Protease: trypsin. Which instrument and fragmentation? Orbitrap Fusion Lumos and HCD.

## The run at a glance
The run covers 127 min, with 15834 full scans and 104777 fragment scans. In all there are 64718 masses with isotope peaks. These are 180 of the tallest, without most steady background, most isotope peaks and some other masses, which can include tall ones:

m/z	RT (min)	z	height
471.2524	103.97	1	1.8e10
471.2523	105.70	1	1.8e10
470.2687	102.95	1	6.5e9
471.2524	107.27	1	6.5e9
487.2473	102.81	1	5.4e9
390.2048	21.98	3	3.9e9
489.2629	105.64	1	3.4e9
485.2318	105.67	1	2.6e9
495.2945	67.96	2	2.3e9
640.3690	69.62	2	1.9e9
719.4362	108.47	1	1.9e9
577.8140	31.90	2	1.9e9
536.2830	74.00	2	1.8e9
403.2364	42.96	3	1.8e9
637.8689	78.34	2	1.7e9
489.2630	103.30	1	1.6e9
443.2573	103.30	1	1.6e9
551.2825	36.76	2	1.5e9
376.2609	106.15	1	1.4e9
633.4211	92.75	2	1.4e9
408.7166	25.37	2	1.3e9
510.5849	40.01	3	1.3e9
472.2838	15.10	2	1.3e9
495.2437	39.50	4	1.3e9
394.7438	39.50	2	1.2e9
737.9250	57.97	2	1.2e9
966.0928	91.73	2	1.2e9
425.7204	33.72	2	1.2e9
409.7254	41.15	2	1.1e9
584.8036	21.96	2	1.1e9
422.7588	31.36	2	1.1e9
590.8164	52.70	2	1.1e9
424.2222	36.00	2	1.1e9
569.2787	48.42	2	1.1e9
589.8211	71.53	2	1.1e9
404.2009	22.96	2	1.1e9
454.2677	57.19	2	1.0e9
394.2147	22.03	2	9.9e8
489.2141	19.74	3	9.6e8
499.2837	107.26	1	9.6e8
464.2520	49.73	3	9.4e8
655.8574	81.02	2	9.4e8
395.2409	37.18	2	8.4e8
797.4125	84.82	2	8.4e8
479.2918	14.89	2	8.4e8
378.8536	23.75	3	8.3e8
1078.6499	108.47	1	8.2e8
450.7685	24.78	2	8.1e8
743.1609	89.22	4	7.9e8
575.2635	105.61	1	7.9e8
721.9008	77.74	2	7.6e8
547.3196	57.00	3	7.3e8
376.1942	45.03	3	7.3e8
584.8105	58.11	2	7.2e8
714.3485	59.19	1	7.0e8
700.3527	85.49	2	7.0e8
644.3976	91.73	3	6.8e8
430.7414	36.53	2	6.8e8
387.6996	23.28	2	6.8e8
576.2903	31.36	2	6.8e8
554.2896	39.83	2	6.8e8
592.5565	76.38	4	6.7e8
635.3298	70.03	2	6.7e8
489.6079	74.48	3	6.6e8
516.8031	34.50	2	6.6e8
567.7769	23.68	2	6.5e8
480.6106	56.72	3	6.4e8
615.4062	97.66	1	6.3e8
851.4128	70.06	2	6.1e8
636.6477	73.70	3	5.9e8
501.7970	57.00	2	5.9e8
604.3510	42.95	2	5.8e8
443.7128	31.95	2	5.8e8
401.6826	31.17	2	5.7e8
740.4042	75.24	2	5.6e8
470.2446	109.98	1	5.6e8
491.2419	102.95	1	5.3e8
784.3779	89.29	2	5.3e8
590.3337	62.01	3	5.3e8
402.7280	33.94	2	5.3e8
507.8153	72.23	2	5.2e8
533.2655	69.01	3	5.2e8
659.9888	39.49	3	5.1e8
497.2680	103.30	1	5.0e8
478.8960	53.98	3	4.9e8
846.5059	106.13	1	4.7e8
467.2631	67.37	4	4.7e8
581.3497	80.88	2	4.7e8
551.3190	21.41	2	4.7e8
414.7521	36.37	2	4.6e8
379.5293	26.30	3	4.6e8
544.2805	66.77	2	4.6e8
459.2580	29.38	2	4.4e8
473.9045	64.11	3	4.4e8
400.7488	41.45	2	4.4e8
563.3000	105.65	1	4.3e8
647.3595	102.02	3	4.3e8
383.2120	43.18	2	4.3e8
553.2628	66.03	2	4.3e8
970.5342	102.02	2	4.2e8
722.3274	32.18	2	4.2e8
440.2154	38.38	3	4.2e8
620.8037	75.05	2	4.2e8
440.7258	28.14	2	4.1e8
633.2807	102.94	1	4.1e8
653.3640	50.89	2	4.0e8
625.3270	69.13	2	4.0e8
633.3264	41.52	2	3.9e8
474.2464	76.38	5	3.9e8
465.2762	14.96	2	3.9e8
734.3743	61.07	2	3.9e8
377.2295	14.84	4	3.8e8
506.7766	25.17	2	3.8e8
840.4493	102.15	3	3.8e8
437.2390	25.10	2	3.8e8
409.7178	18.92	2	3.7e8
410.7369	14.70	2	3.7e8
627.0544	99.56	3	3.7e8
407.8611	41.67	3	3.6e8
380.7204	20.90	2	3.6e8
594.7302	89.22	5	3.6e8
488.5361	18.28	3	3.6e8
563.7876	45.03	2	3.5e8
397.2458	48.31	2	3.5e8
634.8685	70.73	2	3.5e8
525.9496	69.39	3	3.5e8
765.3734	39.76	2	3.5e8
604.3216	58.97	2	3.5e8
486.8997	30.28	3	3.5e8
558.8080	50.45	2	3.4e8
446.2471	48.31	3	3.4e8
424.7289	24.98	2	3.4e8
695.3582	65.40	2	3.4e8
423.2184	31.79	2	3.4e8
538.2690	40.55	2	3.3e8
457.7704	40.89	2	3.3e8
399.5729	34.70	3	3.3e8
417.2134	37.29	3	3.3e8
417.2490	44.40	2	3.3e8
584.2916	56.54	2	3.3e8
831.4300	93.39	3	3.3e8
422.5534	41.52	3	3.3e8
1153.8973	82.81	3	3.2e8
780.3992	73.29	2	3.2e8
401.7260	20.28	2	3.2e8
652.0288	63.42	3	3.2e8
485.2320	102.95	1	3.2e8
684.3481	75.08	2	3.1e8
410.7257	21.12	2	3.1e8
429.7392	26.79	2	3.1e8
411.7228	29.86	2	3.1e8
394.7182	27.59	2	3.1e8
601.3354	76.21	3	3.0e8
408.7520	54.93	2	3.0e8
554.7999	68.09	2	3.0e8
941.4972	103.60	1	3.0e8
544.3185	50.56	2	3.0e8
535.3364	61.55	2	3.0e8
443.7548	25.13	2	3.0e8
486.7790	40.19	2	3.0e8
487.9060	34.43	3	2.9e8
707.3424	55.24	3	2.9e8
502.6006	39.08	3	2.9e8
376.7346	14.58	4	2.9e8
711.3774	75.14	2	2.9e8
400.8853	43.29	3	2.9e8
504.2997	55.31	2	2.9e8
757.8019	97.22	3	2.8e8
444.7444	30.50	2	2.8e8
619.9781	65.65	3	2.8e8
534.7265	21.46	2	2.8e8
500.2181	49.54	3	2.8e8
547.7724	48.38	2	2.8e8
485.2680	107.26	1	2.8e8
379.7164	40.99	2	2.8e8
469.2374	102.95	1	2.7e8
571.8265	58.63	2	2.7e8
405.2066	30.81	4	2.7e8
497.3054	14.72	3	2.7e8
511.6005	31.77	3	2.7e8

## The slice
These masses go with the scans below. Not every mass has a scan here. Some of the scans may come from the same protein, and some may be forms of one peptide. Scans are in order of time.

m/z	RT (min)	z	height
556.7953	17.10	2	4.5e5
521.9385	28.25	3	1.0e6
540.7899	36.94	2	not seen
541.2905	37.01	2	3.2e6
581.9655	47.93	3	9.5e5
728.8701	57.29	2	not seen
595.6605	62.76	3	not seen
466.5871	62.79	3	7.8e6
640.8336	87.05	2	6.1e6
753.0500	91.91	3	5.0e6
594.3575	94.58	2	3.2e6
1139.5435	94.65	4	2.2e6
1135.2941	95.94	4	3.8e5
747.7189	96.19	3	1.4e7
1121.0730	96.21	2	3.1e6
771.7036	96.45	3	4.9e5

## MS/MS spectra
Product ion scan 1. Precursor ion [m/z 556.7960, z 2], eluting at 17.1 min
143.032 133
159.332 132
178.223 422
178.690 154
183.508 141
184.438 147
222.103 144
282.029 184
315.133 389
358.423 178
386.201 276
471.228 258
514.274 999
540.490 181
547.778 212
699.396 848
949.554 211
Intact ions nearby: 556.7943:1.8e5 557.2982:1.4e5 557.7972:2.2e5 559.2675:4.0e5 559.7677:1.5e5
Interpretation: AGADVGKPGANR (confidence 0.90)
Fragment ions: 514.274 y5; 699.396 y7; 315.133 b4; 471.228 b6; 547.778 precursor-18^2+

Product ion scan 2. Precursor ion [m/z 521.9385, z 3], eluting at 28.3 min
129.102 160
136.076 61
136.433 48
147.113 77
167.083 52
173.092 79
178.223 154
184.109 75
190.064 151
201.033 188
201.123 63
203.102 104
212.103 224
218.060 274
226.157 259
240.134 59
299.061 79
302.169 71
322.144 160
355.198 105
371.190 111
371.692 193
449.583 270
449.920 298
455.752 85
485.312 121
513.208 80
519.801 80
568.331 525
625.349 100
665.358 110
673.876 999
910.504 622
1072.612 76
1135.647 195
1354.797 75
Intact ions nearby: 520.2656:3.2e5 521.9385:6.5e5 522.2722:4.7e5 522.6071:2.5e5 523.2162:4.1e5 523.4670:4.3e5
Interpretation: GC[+57.0215]PNPKPEQAPLQK (confidence 0.99)
Fragment ions: 673.876 y12^2+; 910.504 y8; 568.331 y10^2+; 449.920 y12^3+ isotope; 218.060 b2; 449.583 y12^3+; 226.157 internal-PK; 212.103 internal-PN; 1135.647 y10; 129.102 y1-18; 190.064 a2; 485.312 y4; 665.358 y12-17^2+; 355.198 internal-KPE; 625.349 y11^2+; 455.752 y8^2+; 519.801 y9^2+; 147.113 y1; 184.109 internal-PN-28

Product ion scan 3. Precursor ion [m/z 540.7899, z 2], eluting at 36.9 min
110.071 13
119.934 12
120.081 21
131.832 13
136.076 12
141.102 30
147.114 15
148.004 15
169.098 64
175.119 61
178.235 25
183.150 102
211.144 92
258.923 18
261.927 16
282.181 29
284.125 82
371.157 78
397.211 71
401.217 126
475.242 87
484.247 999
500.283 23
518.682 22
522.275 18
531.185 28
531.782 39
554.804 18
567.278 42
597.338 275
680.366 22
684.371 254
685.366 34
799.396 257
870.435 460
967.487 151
Interpretation: LPADSPVPER (confidence 0.99)
Fragment ions: 484.247 b5; 870.435 y8; 597.338 y5; 799.396 y7; 684.371 y6; 967.487 y9; 401.217 y3; 183.150 a2; 211.144 b2; 475.242 y9-18^2+; 284.125 internal-PAD; 371.157 internal-PADS; 397.211 b4; 169.098 internal-PA; 175.119 y1; 567.278 internal-PADSPV; 531.782 precursor-18^2+; 141.102 internal-PA-28; 282.181 b3; 500.283 y4; 680.366 b7

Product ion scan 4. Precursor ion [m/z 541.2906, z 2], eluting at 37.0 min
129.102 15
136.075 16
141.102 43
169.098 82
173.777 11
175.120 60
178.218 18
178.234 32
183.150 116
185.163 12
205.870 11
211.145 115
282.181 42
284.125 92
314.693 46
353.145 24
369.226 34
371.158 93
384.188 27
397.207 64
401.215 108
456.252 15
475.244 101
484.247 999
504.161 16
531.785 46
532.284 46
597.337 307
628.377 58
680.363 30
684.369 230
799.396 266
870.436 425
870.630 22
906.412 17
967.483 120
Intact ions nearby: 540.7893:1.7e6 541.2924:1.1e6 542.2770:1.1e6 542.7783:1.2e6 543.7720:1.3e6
Interpretation: LPADSPVPER selected as M+1 (confidence 0.99)
Fragment ions: 484.247 b5; 870.436 y8; 597.337 y5; 799.396 y7; 684.369 y6; 967.483 y9; 183.150 a2; 211.145 b2; 401.215 y3; 475.244 y9-18^2+; 371.158 internal-PADS; 284.125 internal-PAD; 169.098 internal-PA; 397.207 b4; 175.120 y1; 532.284 precursor-18^2+ isotope; 531.785 precursor-18^2+; 141.102 internal-PA-28; 282.181 b3; 680.363 b7; 384.188 y3-17

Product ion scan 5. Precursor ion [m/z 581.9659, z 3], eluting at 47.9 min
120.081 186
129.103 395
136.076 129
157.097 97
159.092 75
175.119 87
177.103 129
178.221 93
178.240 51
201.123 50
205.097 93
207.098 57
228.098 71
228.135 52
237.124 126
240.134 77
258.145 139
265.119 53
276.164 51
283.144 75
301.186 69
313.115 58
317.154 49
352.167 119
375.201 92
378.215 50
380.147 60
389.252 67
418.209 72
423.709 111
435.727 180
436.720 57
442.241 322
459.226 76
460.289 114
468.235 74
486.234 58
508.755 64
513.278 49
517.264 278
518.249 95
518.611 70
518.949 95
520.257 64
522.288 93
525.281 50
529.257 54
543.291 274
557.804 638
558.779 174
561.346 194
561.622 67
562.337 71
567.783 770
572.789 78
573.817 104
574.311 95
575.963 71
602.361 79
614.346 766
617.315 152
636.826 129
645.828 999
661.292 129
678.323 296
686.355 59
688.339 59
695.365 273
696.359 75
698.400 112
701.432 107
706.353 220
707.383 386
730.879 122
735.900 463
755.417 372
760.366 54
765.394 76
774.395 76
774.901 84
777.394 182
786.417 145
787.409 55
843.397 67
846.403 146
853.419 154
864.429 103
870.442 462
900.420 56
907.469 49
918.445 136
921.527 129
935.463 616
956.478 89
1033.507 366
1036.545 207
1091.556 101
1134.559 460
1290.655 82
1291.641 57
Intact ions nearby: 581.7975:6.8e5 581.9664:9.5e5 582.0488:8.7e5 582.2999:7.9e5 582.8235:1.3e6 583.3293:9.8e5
Interpretation: DGTGWIATRPASEQVR (confidence 0.90)
Fragment ions: 614.346 y11^2+; 557.804 y10^2+; 735.900 y13^2+; 707.383 y12^2+; 786.417 y7; 522.288 y9^2+; 175.119 y1; 159.092 imm W; 575.963 precursor-18^3+; 313.115 b4-18; 513.278 y4-18

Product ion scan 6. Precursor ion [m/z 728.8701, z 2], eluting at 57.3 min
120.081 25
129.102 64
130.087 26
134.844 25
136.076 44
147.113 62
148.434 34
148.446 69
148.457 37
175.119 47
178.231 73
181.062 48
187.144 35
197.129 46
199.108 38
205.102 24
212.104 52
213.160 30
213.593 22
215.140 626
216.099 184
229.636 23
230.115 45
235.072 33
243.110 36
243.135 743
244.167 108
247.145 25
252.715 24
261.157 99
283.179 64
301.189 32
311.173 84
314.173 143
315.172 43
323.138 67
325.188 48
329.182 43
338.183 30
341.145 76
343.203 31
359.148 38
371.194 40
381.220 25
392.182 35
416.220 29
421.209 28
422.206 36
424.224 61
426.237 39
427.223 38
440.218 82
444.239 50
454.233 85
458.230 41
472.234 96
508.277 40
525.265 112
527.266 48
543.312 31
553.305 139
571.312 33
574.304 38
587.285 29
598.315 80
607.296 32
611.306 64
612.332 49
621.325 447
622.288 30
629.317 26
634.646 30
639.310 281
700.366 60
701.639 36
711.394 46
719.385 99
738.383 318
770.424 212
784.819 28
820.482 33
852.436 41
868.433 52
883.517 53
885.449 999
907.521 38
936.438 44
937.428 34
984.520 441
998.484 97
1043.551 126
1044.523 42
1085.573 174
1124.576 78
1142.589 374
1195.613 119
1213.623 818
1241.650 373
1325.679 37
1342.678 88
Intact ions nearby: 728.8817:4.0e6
Interpretation: SQPTC[+57.0215]LPVC[+57.0215]GIPK (confidence 0.95)
Fragment ions: 621.325 y11^2+; 1241.650 y11; 770.424 y7; 216.099 b2; 1043.551 y9; 244.167 y2; 129.102 y1-18; 147.113 y1; 883.517 y8; 574.304 y5; 130.087 y1-17
Likely interfering peptide: LEAGTVFVNTYNK (2+), giving 243.135 b2; 261.157 y2; 314.173 b3; 371.194 b4; 424.224 y3; 571.312 b6; 639.310 y5; 738.383 y6; 885.449 y7; 984.520 y8; 1085.573 y9; 1142.589 y10; 1195.613 b11; 1213.623 y11; 1342.678 y12

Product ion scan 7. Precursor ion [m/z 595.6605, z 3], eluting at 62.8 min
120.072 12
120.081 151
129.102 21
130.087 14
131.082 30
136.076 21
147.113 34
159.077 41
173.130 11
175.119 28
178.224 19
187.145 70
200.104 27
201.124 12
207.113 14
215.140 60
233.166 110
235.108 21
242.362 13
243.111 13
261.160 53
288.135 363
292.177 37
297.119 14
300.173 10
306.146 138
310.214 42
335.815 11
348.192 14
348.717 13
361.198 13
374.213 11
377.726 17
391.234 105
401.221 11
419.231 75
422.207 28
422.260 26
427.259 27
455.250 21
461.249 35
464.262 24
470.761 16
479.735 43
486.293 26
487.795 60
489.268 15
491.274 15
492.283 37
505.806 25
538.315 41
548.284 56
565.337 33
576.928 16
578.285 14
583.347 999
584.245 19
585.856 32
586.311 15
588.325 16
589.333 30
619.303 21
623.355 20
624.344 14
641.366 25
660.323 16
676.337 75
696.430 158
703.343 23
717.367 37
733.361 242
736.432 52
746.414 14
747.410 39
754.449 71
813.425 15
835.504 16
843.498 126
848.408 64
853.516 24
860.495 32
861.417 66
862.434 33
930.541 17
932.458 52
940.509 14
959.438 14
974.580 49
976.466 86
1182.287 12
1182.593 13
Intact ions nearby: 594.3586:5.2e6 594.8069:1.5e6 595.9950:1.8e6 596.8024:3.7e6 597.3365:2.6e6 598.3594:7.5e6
Interpretation: QTIQGLLVAQGGASSQAR (confidence 0.99)
Fragment ions: 733.361 y8; 676.337 y7; 754.449 b7; 861.417 y9; 548.284 y5; 932.458 y10; 736.432 b7-18; 461.249 y4; 175.119 y1; 422.207 y9-18^2+; 641.366 b6; 853.516 b8; 623.355 b6-18; 835.504 b8-18; 624.344 b6-17; 374.213 y3

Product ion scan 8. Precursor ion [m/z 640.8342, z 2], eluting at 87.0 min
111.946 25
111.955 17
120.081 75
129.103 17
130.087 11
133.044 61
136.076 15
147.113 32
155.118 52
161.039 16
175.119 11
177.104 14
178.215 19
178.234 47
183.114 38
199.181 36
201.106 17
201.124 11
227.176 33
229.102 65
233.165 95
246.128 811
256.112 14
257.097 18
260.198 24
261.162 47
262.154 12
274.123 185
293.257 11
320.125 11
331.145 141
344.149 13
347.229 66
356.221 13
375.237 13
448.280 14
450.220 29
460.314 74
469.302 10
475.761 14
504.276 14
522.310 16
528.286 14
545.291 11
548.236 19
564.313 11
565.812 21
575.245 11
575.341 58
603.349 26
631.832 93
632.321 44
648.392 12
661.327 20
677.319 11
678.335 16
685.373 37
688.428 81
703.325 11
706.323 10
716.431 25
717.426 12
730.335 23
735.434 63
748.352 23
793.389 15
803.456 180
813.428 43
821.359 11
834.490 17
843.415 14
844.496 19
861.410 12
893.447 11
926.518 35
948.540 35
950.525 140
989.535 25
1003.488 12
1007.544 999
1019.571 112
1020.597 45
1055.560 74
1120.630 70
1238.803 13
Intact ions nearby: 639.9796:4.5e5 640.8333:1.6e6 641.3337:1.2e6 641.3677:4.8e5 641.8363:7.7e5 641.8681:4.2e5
Interpretation: C[+57.0215]LGFDLDLSLK (confidence 0.99)
Fragment ions: 1007.544 y9; 246.128 a2; 274.123 b2; 803.456 y7; 331.145 b3; 950.525 y8; 631.832 precursor-18^2+; 688.428 y6; 120.081 imm F; 460.314 y4; 1120.630 y10; 347.229 y3; 133.044 a1; 575.341 y5; 632.321 precursor-17^2+; 183.114 internal-LS-18; 147.113 y1; 989.535 y9-18; 260.198 y2; 129.103 y1-18; 678.335 a6; 475.761 y8^2+; 504.276 y9^2+; 256.112 b2-18; 344.149 internal-DLD; 320.125 internal-GFD; 821.359 b7; 201.124 internal-LS; 130.087 y1-17; 706.323 b6
Likely interfering peptide: LLELQYFISR (2+), giving 175.119 y1; 227.176 b2; 262.154 y2; 356.221 b3; 375.237 y3; 469.302 b4; 685.373 y5; 813.428 y6; 926.518 y7; 1055.560 y8

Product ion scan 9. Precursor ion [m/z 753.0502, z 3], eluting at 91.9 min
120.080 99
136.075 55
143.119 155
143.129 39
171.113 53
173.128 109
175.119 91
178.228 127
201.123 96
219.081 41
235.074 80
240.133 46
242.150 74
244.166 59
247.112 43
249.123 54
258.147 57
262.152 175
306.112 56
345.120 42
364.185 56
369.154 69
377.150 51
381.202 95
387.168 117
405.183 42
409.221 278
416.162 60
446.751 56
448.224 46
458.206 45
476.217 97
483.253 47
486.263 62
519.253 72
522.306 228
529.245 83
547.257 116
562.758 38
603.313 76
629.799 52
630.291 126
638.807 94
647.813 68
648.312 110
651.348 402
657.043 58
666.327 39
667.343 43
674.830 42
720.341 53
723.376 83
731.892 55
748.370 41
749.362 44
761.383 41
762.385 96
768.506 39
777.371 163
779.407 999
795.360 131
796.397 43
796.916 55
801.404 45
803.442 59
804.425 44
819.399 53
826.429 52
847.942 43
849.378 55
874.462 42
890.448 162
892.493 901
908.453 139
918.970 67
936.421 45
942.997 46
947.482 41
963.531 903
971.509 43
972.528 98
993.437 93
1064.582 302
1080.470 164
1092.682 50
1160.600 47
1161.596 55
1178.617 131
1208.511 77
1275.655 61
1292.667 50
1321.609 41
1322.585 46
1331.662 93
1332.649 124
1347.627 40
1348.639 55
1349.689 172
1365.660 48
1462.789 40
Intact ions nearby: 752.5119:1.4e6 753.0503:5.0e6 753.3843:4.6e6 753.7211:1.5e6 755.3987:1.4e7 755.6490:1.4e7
Interpretation: GLSM[+15.9949]AATFIGNNTAIQELFSR (confidence 0.99)
Fragment ions: 779.407 y6; 963.531 y8; 892.493 y7; 651.348 y5; 1064.582 y9; 409.221 y3; 522.306 y4; 262.152 y2; 1349.689 y12; 777.371 b8-18; 890.448 b9-18; 143.119 a2; 908.453 b9; 1178.617 y10; 630.291 b7-18; 1332.649 y12-17; 387.168 b4-18; 547.257 b6; 648.312 b7; 120.080 imm F; 476.217 b5; 762.385 y6-17; 381.202 y6-18^2+; 1331.662 y12-18; 175.119 y1; 723.376 y13-17^2+; 529.245 b6-18; 235.074 internal-SM[+15.9949]; 242.150 internal-IQ; 1275.655 y11-17; 258.147 b3; 306.112 internal-SM[+15.9949]A; 446.751 y7^2+; 731.892 y13^2+; 1348.639 b14-17; 796.916 y14-17^2+; 1161.596 y10-17; 249.123 internal-TF; 171.113 b2; 377.150 internal-SM[+15.9949]AA; 1292.667 y11; 1365.660 b14; 1160.600 y10-18; 240.133 b3-18; 448.224 a5; 458.206 b5-18; 667.343 y18^3+; 405.183 b4; 947.482 b10-18; 219.081 internal-M[+15.9949]A; 1347.627 b14-18; 1462.789 y13
Likely interfering peptide: SIYVSATVILQSGSDMVEAER (3+), giving 201.123 b2; 603.313 y5; 849.378 y7; 993.437 y9; 1080.470 y10; 1321.609 y12

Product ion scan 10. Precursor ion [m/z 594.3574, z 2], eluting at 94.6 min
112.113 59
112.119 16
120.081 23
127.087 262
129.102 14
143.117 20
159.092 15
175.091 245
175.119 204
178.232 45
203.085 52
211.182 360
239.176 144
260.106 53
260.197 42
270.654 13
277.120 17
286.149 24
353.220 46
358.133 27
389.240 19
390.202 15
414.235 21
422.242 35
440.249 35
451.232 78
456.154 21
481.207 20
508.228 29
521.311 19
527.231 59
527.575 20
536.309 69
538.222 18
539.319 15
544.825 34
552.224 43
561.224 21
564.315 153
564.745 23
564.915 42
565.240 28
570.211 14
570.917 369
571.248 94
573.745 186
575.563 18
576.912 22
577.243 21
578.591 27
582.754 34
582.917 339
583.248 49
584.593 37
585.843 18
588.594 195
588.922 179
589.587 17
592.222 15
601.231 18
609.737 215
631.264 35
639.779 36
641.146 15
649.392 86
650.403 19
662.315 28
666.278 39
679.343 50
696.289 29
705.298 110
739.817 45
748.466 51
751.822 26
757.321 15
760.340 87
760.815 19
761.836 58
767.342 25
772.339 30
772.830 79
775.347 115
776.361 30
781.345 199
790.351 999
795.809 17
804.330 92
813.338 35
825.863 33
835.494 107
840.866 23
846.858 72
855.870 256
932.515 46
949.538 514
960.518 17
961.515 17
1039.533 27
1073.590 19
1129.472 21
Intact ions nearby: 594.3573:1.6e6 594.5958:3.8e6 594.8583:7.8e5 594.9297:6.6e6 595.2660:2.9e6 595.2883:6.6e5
Interpretation: [+26.0157]-VLNSVLFELK (confidence 0.70)
Fragment ions: 949.538 y8; 211.182 a2; 239.176 b2; 835.494 y7; 649.392 y5; 536.309 y4; 748.466 y6; 932.515 y8-17; 353.220 b3; 260.197 y2; 422.242 b4-18; 440.249 b4; 120.081 imm F; 414.235 internal-LNSV; 521.311 b5-18; 389.240 y3; 585.843 precursor-17^2+; 390.202 internal-LFE; 539.319 b5; 129.102 y1-18

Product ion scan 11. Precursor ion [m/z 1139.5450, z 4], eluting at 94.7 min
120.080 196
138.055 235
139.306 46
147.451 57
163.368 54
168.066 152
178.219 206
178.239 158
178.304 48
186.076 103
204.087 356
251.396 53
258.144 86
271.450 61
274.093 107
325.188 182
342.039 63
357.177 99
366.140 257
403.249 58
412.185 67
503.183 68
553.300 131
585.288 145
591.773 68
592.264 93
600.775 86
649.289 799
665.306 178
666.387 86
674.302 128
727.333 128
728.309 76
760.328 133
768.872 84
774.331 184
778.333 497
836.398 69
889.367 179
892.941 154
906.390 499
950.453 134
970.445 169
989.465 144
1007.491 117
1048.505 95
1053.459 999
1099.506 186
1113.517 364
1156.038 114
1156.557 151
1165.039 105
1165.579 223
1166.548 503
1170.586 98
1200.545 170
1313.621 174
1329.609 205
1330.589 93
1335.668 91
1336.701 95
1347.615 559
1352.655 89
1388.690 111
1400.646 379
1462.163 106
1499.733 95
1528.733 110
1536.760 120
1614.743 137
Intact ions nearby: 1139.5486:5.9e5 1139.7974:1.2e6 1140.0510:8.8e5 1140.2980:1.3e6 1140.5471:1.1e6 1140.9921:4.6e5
Interpretation: EGSQEKDPVETFPVQLDLTTNPQGESLDVSFLFQEPM[+15.9949]EEK selected as M+1 (confidence 0.85)
Fragment ions: 1053.459 y8; 649.289 y5; 1347.615 b12; 1166.548 y9; 906.390 y7; 778.333 y6; 1400.646 y11; 1113.517 y19^2+; 1329.609 b12-18; 120.080 imm F; 1099.506 b10; 774.331 b7; 325.188 internal-PVQ; 889.367 y7-17; 665.306 b12-18^2+; 1313.621 y10; 1200.545 b11; 970.445 b9; 892.941 b16^2+; 1156.557 b21-17^2+; 585.288 y5-64; 989.465 y8-64; 1614.743 y13; 950.453 b17^2+; 760.328 y6-18; 553.300 internal-PVQLD; 674.302 b12^2+; 357.177 internal-QLD; 1048.505 b19-18^2+; 1499.733 y12; 1330.589 b12-17; 592.264 b11-17^2+; 258.144 y2-18; 600.775 b11^2+; 666.387 internal-PVQLDL; 836.398 b15^2+; 503.183 internal-EPM[+15.9949]E; 591.773 b11-18^2+; 412.185 internal-PQGE

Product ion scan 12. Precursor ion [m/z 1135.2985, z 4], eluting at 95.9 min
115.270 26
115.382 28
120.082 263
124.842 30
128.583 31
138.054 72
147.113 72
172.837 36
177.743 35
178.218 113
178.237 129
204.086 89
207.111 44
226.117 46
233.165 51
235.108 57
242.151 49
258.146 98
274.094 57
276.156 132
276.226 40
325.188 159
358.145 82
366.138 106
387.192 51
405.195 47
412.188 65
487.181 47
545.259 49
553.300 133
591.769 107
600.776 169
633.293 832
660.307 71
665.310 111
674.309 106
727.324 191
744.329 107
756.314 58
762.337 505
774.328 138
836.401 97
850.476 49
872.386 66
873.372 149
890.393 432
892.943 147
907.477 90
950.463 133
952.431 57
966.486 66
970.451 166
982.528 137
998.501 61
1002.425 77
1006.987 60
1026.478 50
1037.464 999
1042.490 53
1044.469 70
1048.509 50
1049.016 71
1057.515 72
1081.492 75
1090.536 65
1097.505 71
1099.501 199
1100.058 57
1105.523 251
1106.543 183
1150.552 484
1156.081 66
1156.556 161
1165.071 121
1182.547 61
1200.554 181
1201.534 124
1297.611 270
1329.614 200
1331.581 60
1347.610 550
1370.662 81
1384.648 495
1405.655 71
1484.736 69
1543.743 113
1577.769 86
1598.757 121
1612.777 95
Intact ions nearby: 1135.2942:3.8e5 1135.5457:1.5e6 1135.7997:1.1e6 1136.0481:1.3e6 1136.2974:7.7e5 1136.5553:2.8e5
Interpretation: EGSQEKDPVETFPVQLDLTTNPQGESLDVSFLFQEPMEEK (confidence 0.99)
Fragment ions: 1037.464 y8; 633.293 y5; 1347.610 b12; 762.337 y6; 1384.648 y11; 1150.552 y9; 890.393 y7; 1297.611 y10; 120.082 imm F; 1105.523 y19^2+; 1329.614 b12-18; 1099.501 b10; 1200.554 b11; 600.776 b11^2+; 970.451 b9; 1156.556 b21-17^2+; 325.188 internal-PVQ; 873.372 y7-17; 892.943 b16^2+; 774.328 b7; 553.300 internal-PVQLD; 950.463 b17^2+; 276.156 y2; 1598.757 y13; 1165.071 b21^2+; 1543.743 b14; 665.310 b12-18^2+; 744.329 y6-18; 591.769 b11-18^2+; 674.309 b12^2+; 258.146 y2-18; 836.401 b15^2+; 1612.777 b30-17^2+; 1577.769 b29^2+; 358.145 internal-EPM; 1370.662 b25^2+; 1081.492 b10-18; 147.113 y1; 1057.515 b19^2+; 1405.655 b26-17^2+; 1049.016 b19-17^2+; 872.386 y7-18; 1156.081 b21-18^2+; 1182.547 b11-18; 1006.987 b18^2+; 756.314 b7-18; 952.431 b9-18; 235.108 internal-SF; 387.192 y3-18; 1048.509 b19-18^2+; 242.151 internal-QL; 405.195 y3

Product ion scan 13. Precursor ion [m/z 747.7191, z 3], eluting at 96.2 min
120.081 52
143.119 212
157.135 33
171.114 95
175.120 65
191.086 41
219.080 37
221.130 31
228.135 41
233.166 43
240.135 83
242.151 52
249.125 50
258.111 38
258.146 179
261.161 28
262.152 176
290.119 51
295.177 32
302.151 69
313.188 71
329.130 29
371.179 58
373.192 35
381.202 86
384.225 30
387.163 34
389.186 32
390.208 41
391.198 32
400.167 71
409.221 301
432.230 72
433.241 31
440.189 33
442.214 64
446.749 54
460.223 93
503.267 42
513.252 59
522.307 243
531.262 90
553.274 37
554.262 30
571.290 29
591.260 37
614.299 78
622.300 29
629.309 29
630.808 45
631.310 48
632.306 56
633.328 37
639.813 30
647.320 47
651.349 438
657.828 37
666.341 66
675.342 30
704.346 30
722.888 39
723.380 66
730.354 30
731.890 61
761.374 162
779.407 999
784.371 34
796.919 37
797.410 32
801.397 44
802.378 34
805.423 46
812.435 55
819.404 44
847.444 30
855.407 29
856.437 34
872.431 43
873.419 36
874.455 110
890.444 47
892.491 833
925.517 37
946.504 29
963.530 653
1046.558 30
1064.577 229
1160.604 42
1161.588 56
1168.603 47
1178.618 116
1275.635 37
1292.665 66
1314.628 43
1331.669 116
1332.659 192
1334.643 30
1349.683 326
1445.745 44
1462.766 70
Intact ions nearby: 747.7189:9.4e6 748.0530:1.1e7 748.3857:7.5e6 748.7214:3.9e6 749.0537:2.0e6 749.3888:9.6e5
Compared with scan 9, the neutral mass is about 15.99 Da lighter. Shared peaks include scan 9's y7^2+, y8, y9, y10, y11, y12, y13 and y13^2+. Shifted by that mass: scan 9's b4 to 389.186, b5 to 460.223, b6 to 531.262, b7 to 632.306.
Interpretation: GLSMAATFIGNNTAIQELFSR (confidence 0.99)
Fragment ions: 779.407 y6; 892.491 y7; 963.530 y8; 651.349 y5; 1349.683 y12; 409.221 y3; 522.307 y4; 1064.577 y9; 143.119 a2; 1332.659 y12-17; 258.146 b3; 262.152 y2; 761.374 b8-18; 1331.669 y12-18; 1178.618 y10; 874.455 b9-18; 171.114 b2; 460.223 b5; 531.262 b6; 381.202 y6-18^2+; 240.135 b3-18; 614.299 b7-18; 432.230 a5; 313.188 internal-AIQ; 1462.766 y13; 723.380 y13-17^2+; 1292.665 y11; 666.341 y12-18^2+; 175.120 y1; 442.214 b5-18; 731.890 y13^2+; 513.252 b6-18; 371.179 b4-18; 1161.588 y10-17; 632.306 b7; 446.749 y7^2+; 242.151 internal-IQ; 120.081 imm F; 290.119 internal-SMA; 249.125 internal-TF; 805.423 y14^2+; 1445.745 y13-17; 233.166 internal-FI-28; 1160.604 y10-18; 503.267 a6; 191.086 internal-SM-28; 390.208 y6^2+; 722.888 y13-18^2+; 258.111 internal-QE; 219.080 internal-SM; 1275.635 y11-17; 387.163 internal-GNNT; 391.198 internal-AATF; 389.186 b4; 221.130 internal-TF-28; 1046.558 y9-18; 675.342 y12^2+; 946.504 y8-17; 261.161 internal-FI

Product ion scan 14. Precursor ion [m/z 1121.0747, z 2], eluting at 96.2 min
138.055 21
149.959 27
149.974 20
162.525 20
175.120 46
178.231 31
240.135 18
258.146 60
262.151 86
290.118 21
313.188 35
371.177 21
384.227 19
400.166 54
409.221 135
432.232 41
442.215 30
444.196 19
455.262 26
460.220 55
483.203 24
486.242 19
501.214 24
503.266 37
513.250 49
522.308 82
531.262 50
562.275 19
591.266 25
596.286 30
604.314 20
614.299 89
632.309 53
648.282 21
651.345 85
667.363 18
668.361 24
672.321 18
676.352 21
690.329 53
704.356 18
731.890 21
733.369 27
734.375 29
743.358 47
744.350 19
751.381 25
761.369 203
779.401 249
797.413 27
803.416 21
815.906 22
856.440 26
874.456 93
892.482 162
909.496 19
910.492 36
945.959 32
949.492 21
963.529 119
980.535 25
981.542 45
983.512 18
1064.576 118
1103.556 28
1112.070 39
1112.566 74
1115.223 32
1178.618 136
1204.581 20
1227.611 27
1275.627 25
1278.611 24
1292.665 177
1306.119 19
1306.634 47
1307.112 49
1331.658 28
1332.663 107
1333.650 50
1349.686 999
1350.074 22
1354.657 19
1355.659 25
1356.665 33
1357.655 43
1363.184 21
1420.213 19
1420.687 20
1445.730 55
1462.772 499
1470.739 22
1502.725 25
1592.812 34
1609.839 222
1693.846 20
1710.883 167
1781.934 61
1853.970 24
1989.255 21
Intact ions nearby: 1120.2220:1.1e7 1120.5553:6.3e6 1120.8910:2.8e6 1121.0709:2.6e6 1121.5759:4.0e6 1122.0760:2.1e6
Same neutral mass as scan 13, in a different charge state and at about the same time. Recurring here: scan 13's y7, y8, y9, y10, y11, y12, y13 and y13^2+.
Interpretation: GLSMAATFIGNNTAIQELFSR (confidence 0.99)
Fragment ions: 1349.686 y12; 1462.772 y13; 779.401 y6; 1609.839 y14; 761.369 b8-18; 1292.665 y11; 1710.883 y15; 892.482 y7; 1178.618 y10; 409.221 y3; 963.529 y8; 1064.576 y9; 1332.663 y12-17; 874.456 b9-18; 614.299 b7-18; 262.151 y2; 651.345 y5; 522.308 y4; 1112.566 precursor-17^2+; 1781.934 y16; 258.146 b3; 1445.730 b15-17; 460.220 b5; 632.309 b7; 531.262 b6; 513.250 b6-18; 175.120 y1; 432.232 a5; 1112.070 precursor-18^2+; 503.266 a6; 313.188 internal-AIQ; 1592.812 y14-17; 442.215 b5-18; 1331.658 b14-18; 1275.627 y11-17; 1278.611 b13; 371.177 b4-18; 290.118 internal-SMA; 949.492 b10; 731.890 y13^2+; 1693.846 y15-17; 604.314 a7; 240.135 b3-18; 983.512 y18-18^2+

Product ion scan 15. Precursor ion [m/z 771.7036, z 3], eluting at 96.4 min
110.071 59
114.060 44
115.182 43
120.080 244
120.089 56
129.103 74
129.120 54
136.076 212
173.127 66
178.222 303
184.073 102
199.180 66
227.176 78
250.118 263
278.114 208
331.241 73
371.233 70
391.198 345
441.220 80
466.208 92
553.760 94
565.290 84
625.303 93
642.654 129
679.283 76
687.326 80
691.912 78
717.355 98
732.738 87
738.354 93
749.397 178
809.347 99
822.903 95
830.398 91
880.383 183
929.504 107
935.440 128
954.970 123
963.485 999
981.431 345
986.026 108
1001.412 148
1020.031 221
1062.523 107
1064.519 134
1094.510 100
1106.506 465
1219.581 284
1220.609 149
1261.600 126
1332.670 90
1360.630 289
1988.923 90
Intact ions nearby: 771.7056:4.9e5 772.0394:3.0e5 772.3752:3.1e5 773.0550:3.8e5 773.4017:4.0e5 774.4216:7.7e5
Interpretation: KSEEENLFEIITADEVHYF (confidence 0.90)
Fragment ions: 1106.506 b9; 981.431 y8; 1219.581 b10; 120.080 imm F; 136.076 imm Y; 880.383 y7; 1094.510 y9; 809.347 y6; 717.355 b12^2+; 553.760 b9^2+; 466.208 y3; 830.398 b7; 1332.670 b11; 110.071 imm H

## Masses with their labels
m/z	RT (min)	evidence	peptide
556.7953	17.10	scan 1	AGADVGKPGANR
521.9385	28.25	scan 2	GC[+57.0215]PNPKPEQAPLQK
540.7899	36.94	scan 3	LPADSPVPER
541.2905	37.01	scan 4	LPADSPVPER selected as M+1
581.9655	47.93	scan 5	DGTGWIATRPASEQVR
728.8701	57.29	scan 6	SQPTC[+57.0215]LPVC[+57.0215]GIPK
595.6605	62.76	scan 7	QTIQGLLVAQGGASSQAR
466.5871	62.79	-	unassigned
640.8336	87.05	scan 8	C[+57.0215]LGFDLDLSLK
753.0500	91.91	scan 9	GLSM[+15.9949]AATFIGNNTAIQELFSR
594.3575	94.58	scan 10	[+26.0157]-VLNSVLFELK (uncertain)
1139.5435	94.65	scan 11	EGSQEKDPVETFPVQLDLTTNPQGESLDVSFLFQEPM[+15.9949]EEK selected as M+1
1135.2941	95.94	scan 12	EGSQEKDPVETFPVQLDLTTNPQGESLDVSFLFQEPMEEK
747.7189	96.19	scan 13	GLSMAATFIGNNTAIQELFSR
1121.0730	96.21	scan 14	GLSMAATFIGNNTAIQELFSR
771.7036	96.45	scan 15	KSEEENLFEIITADEVHYF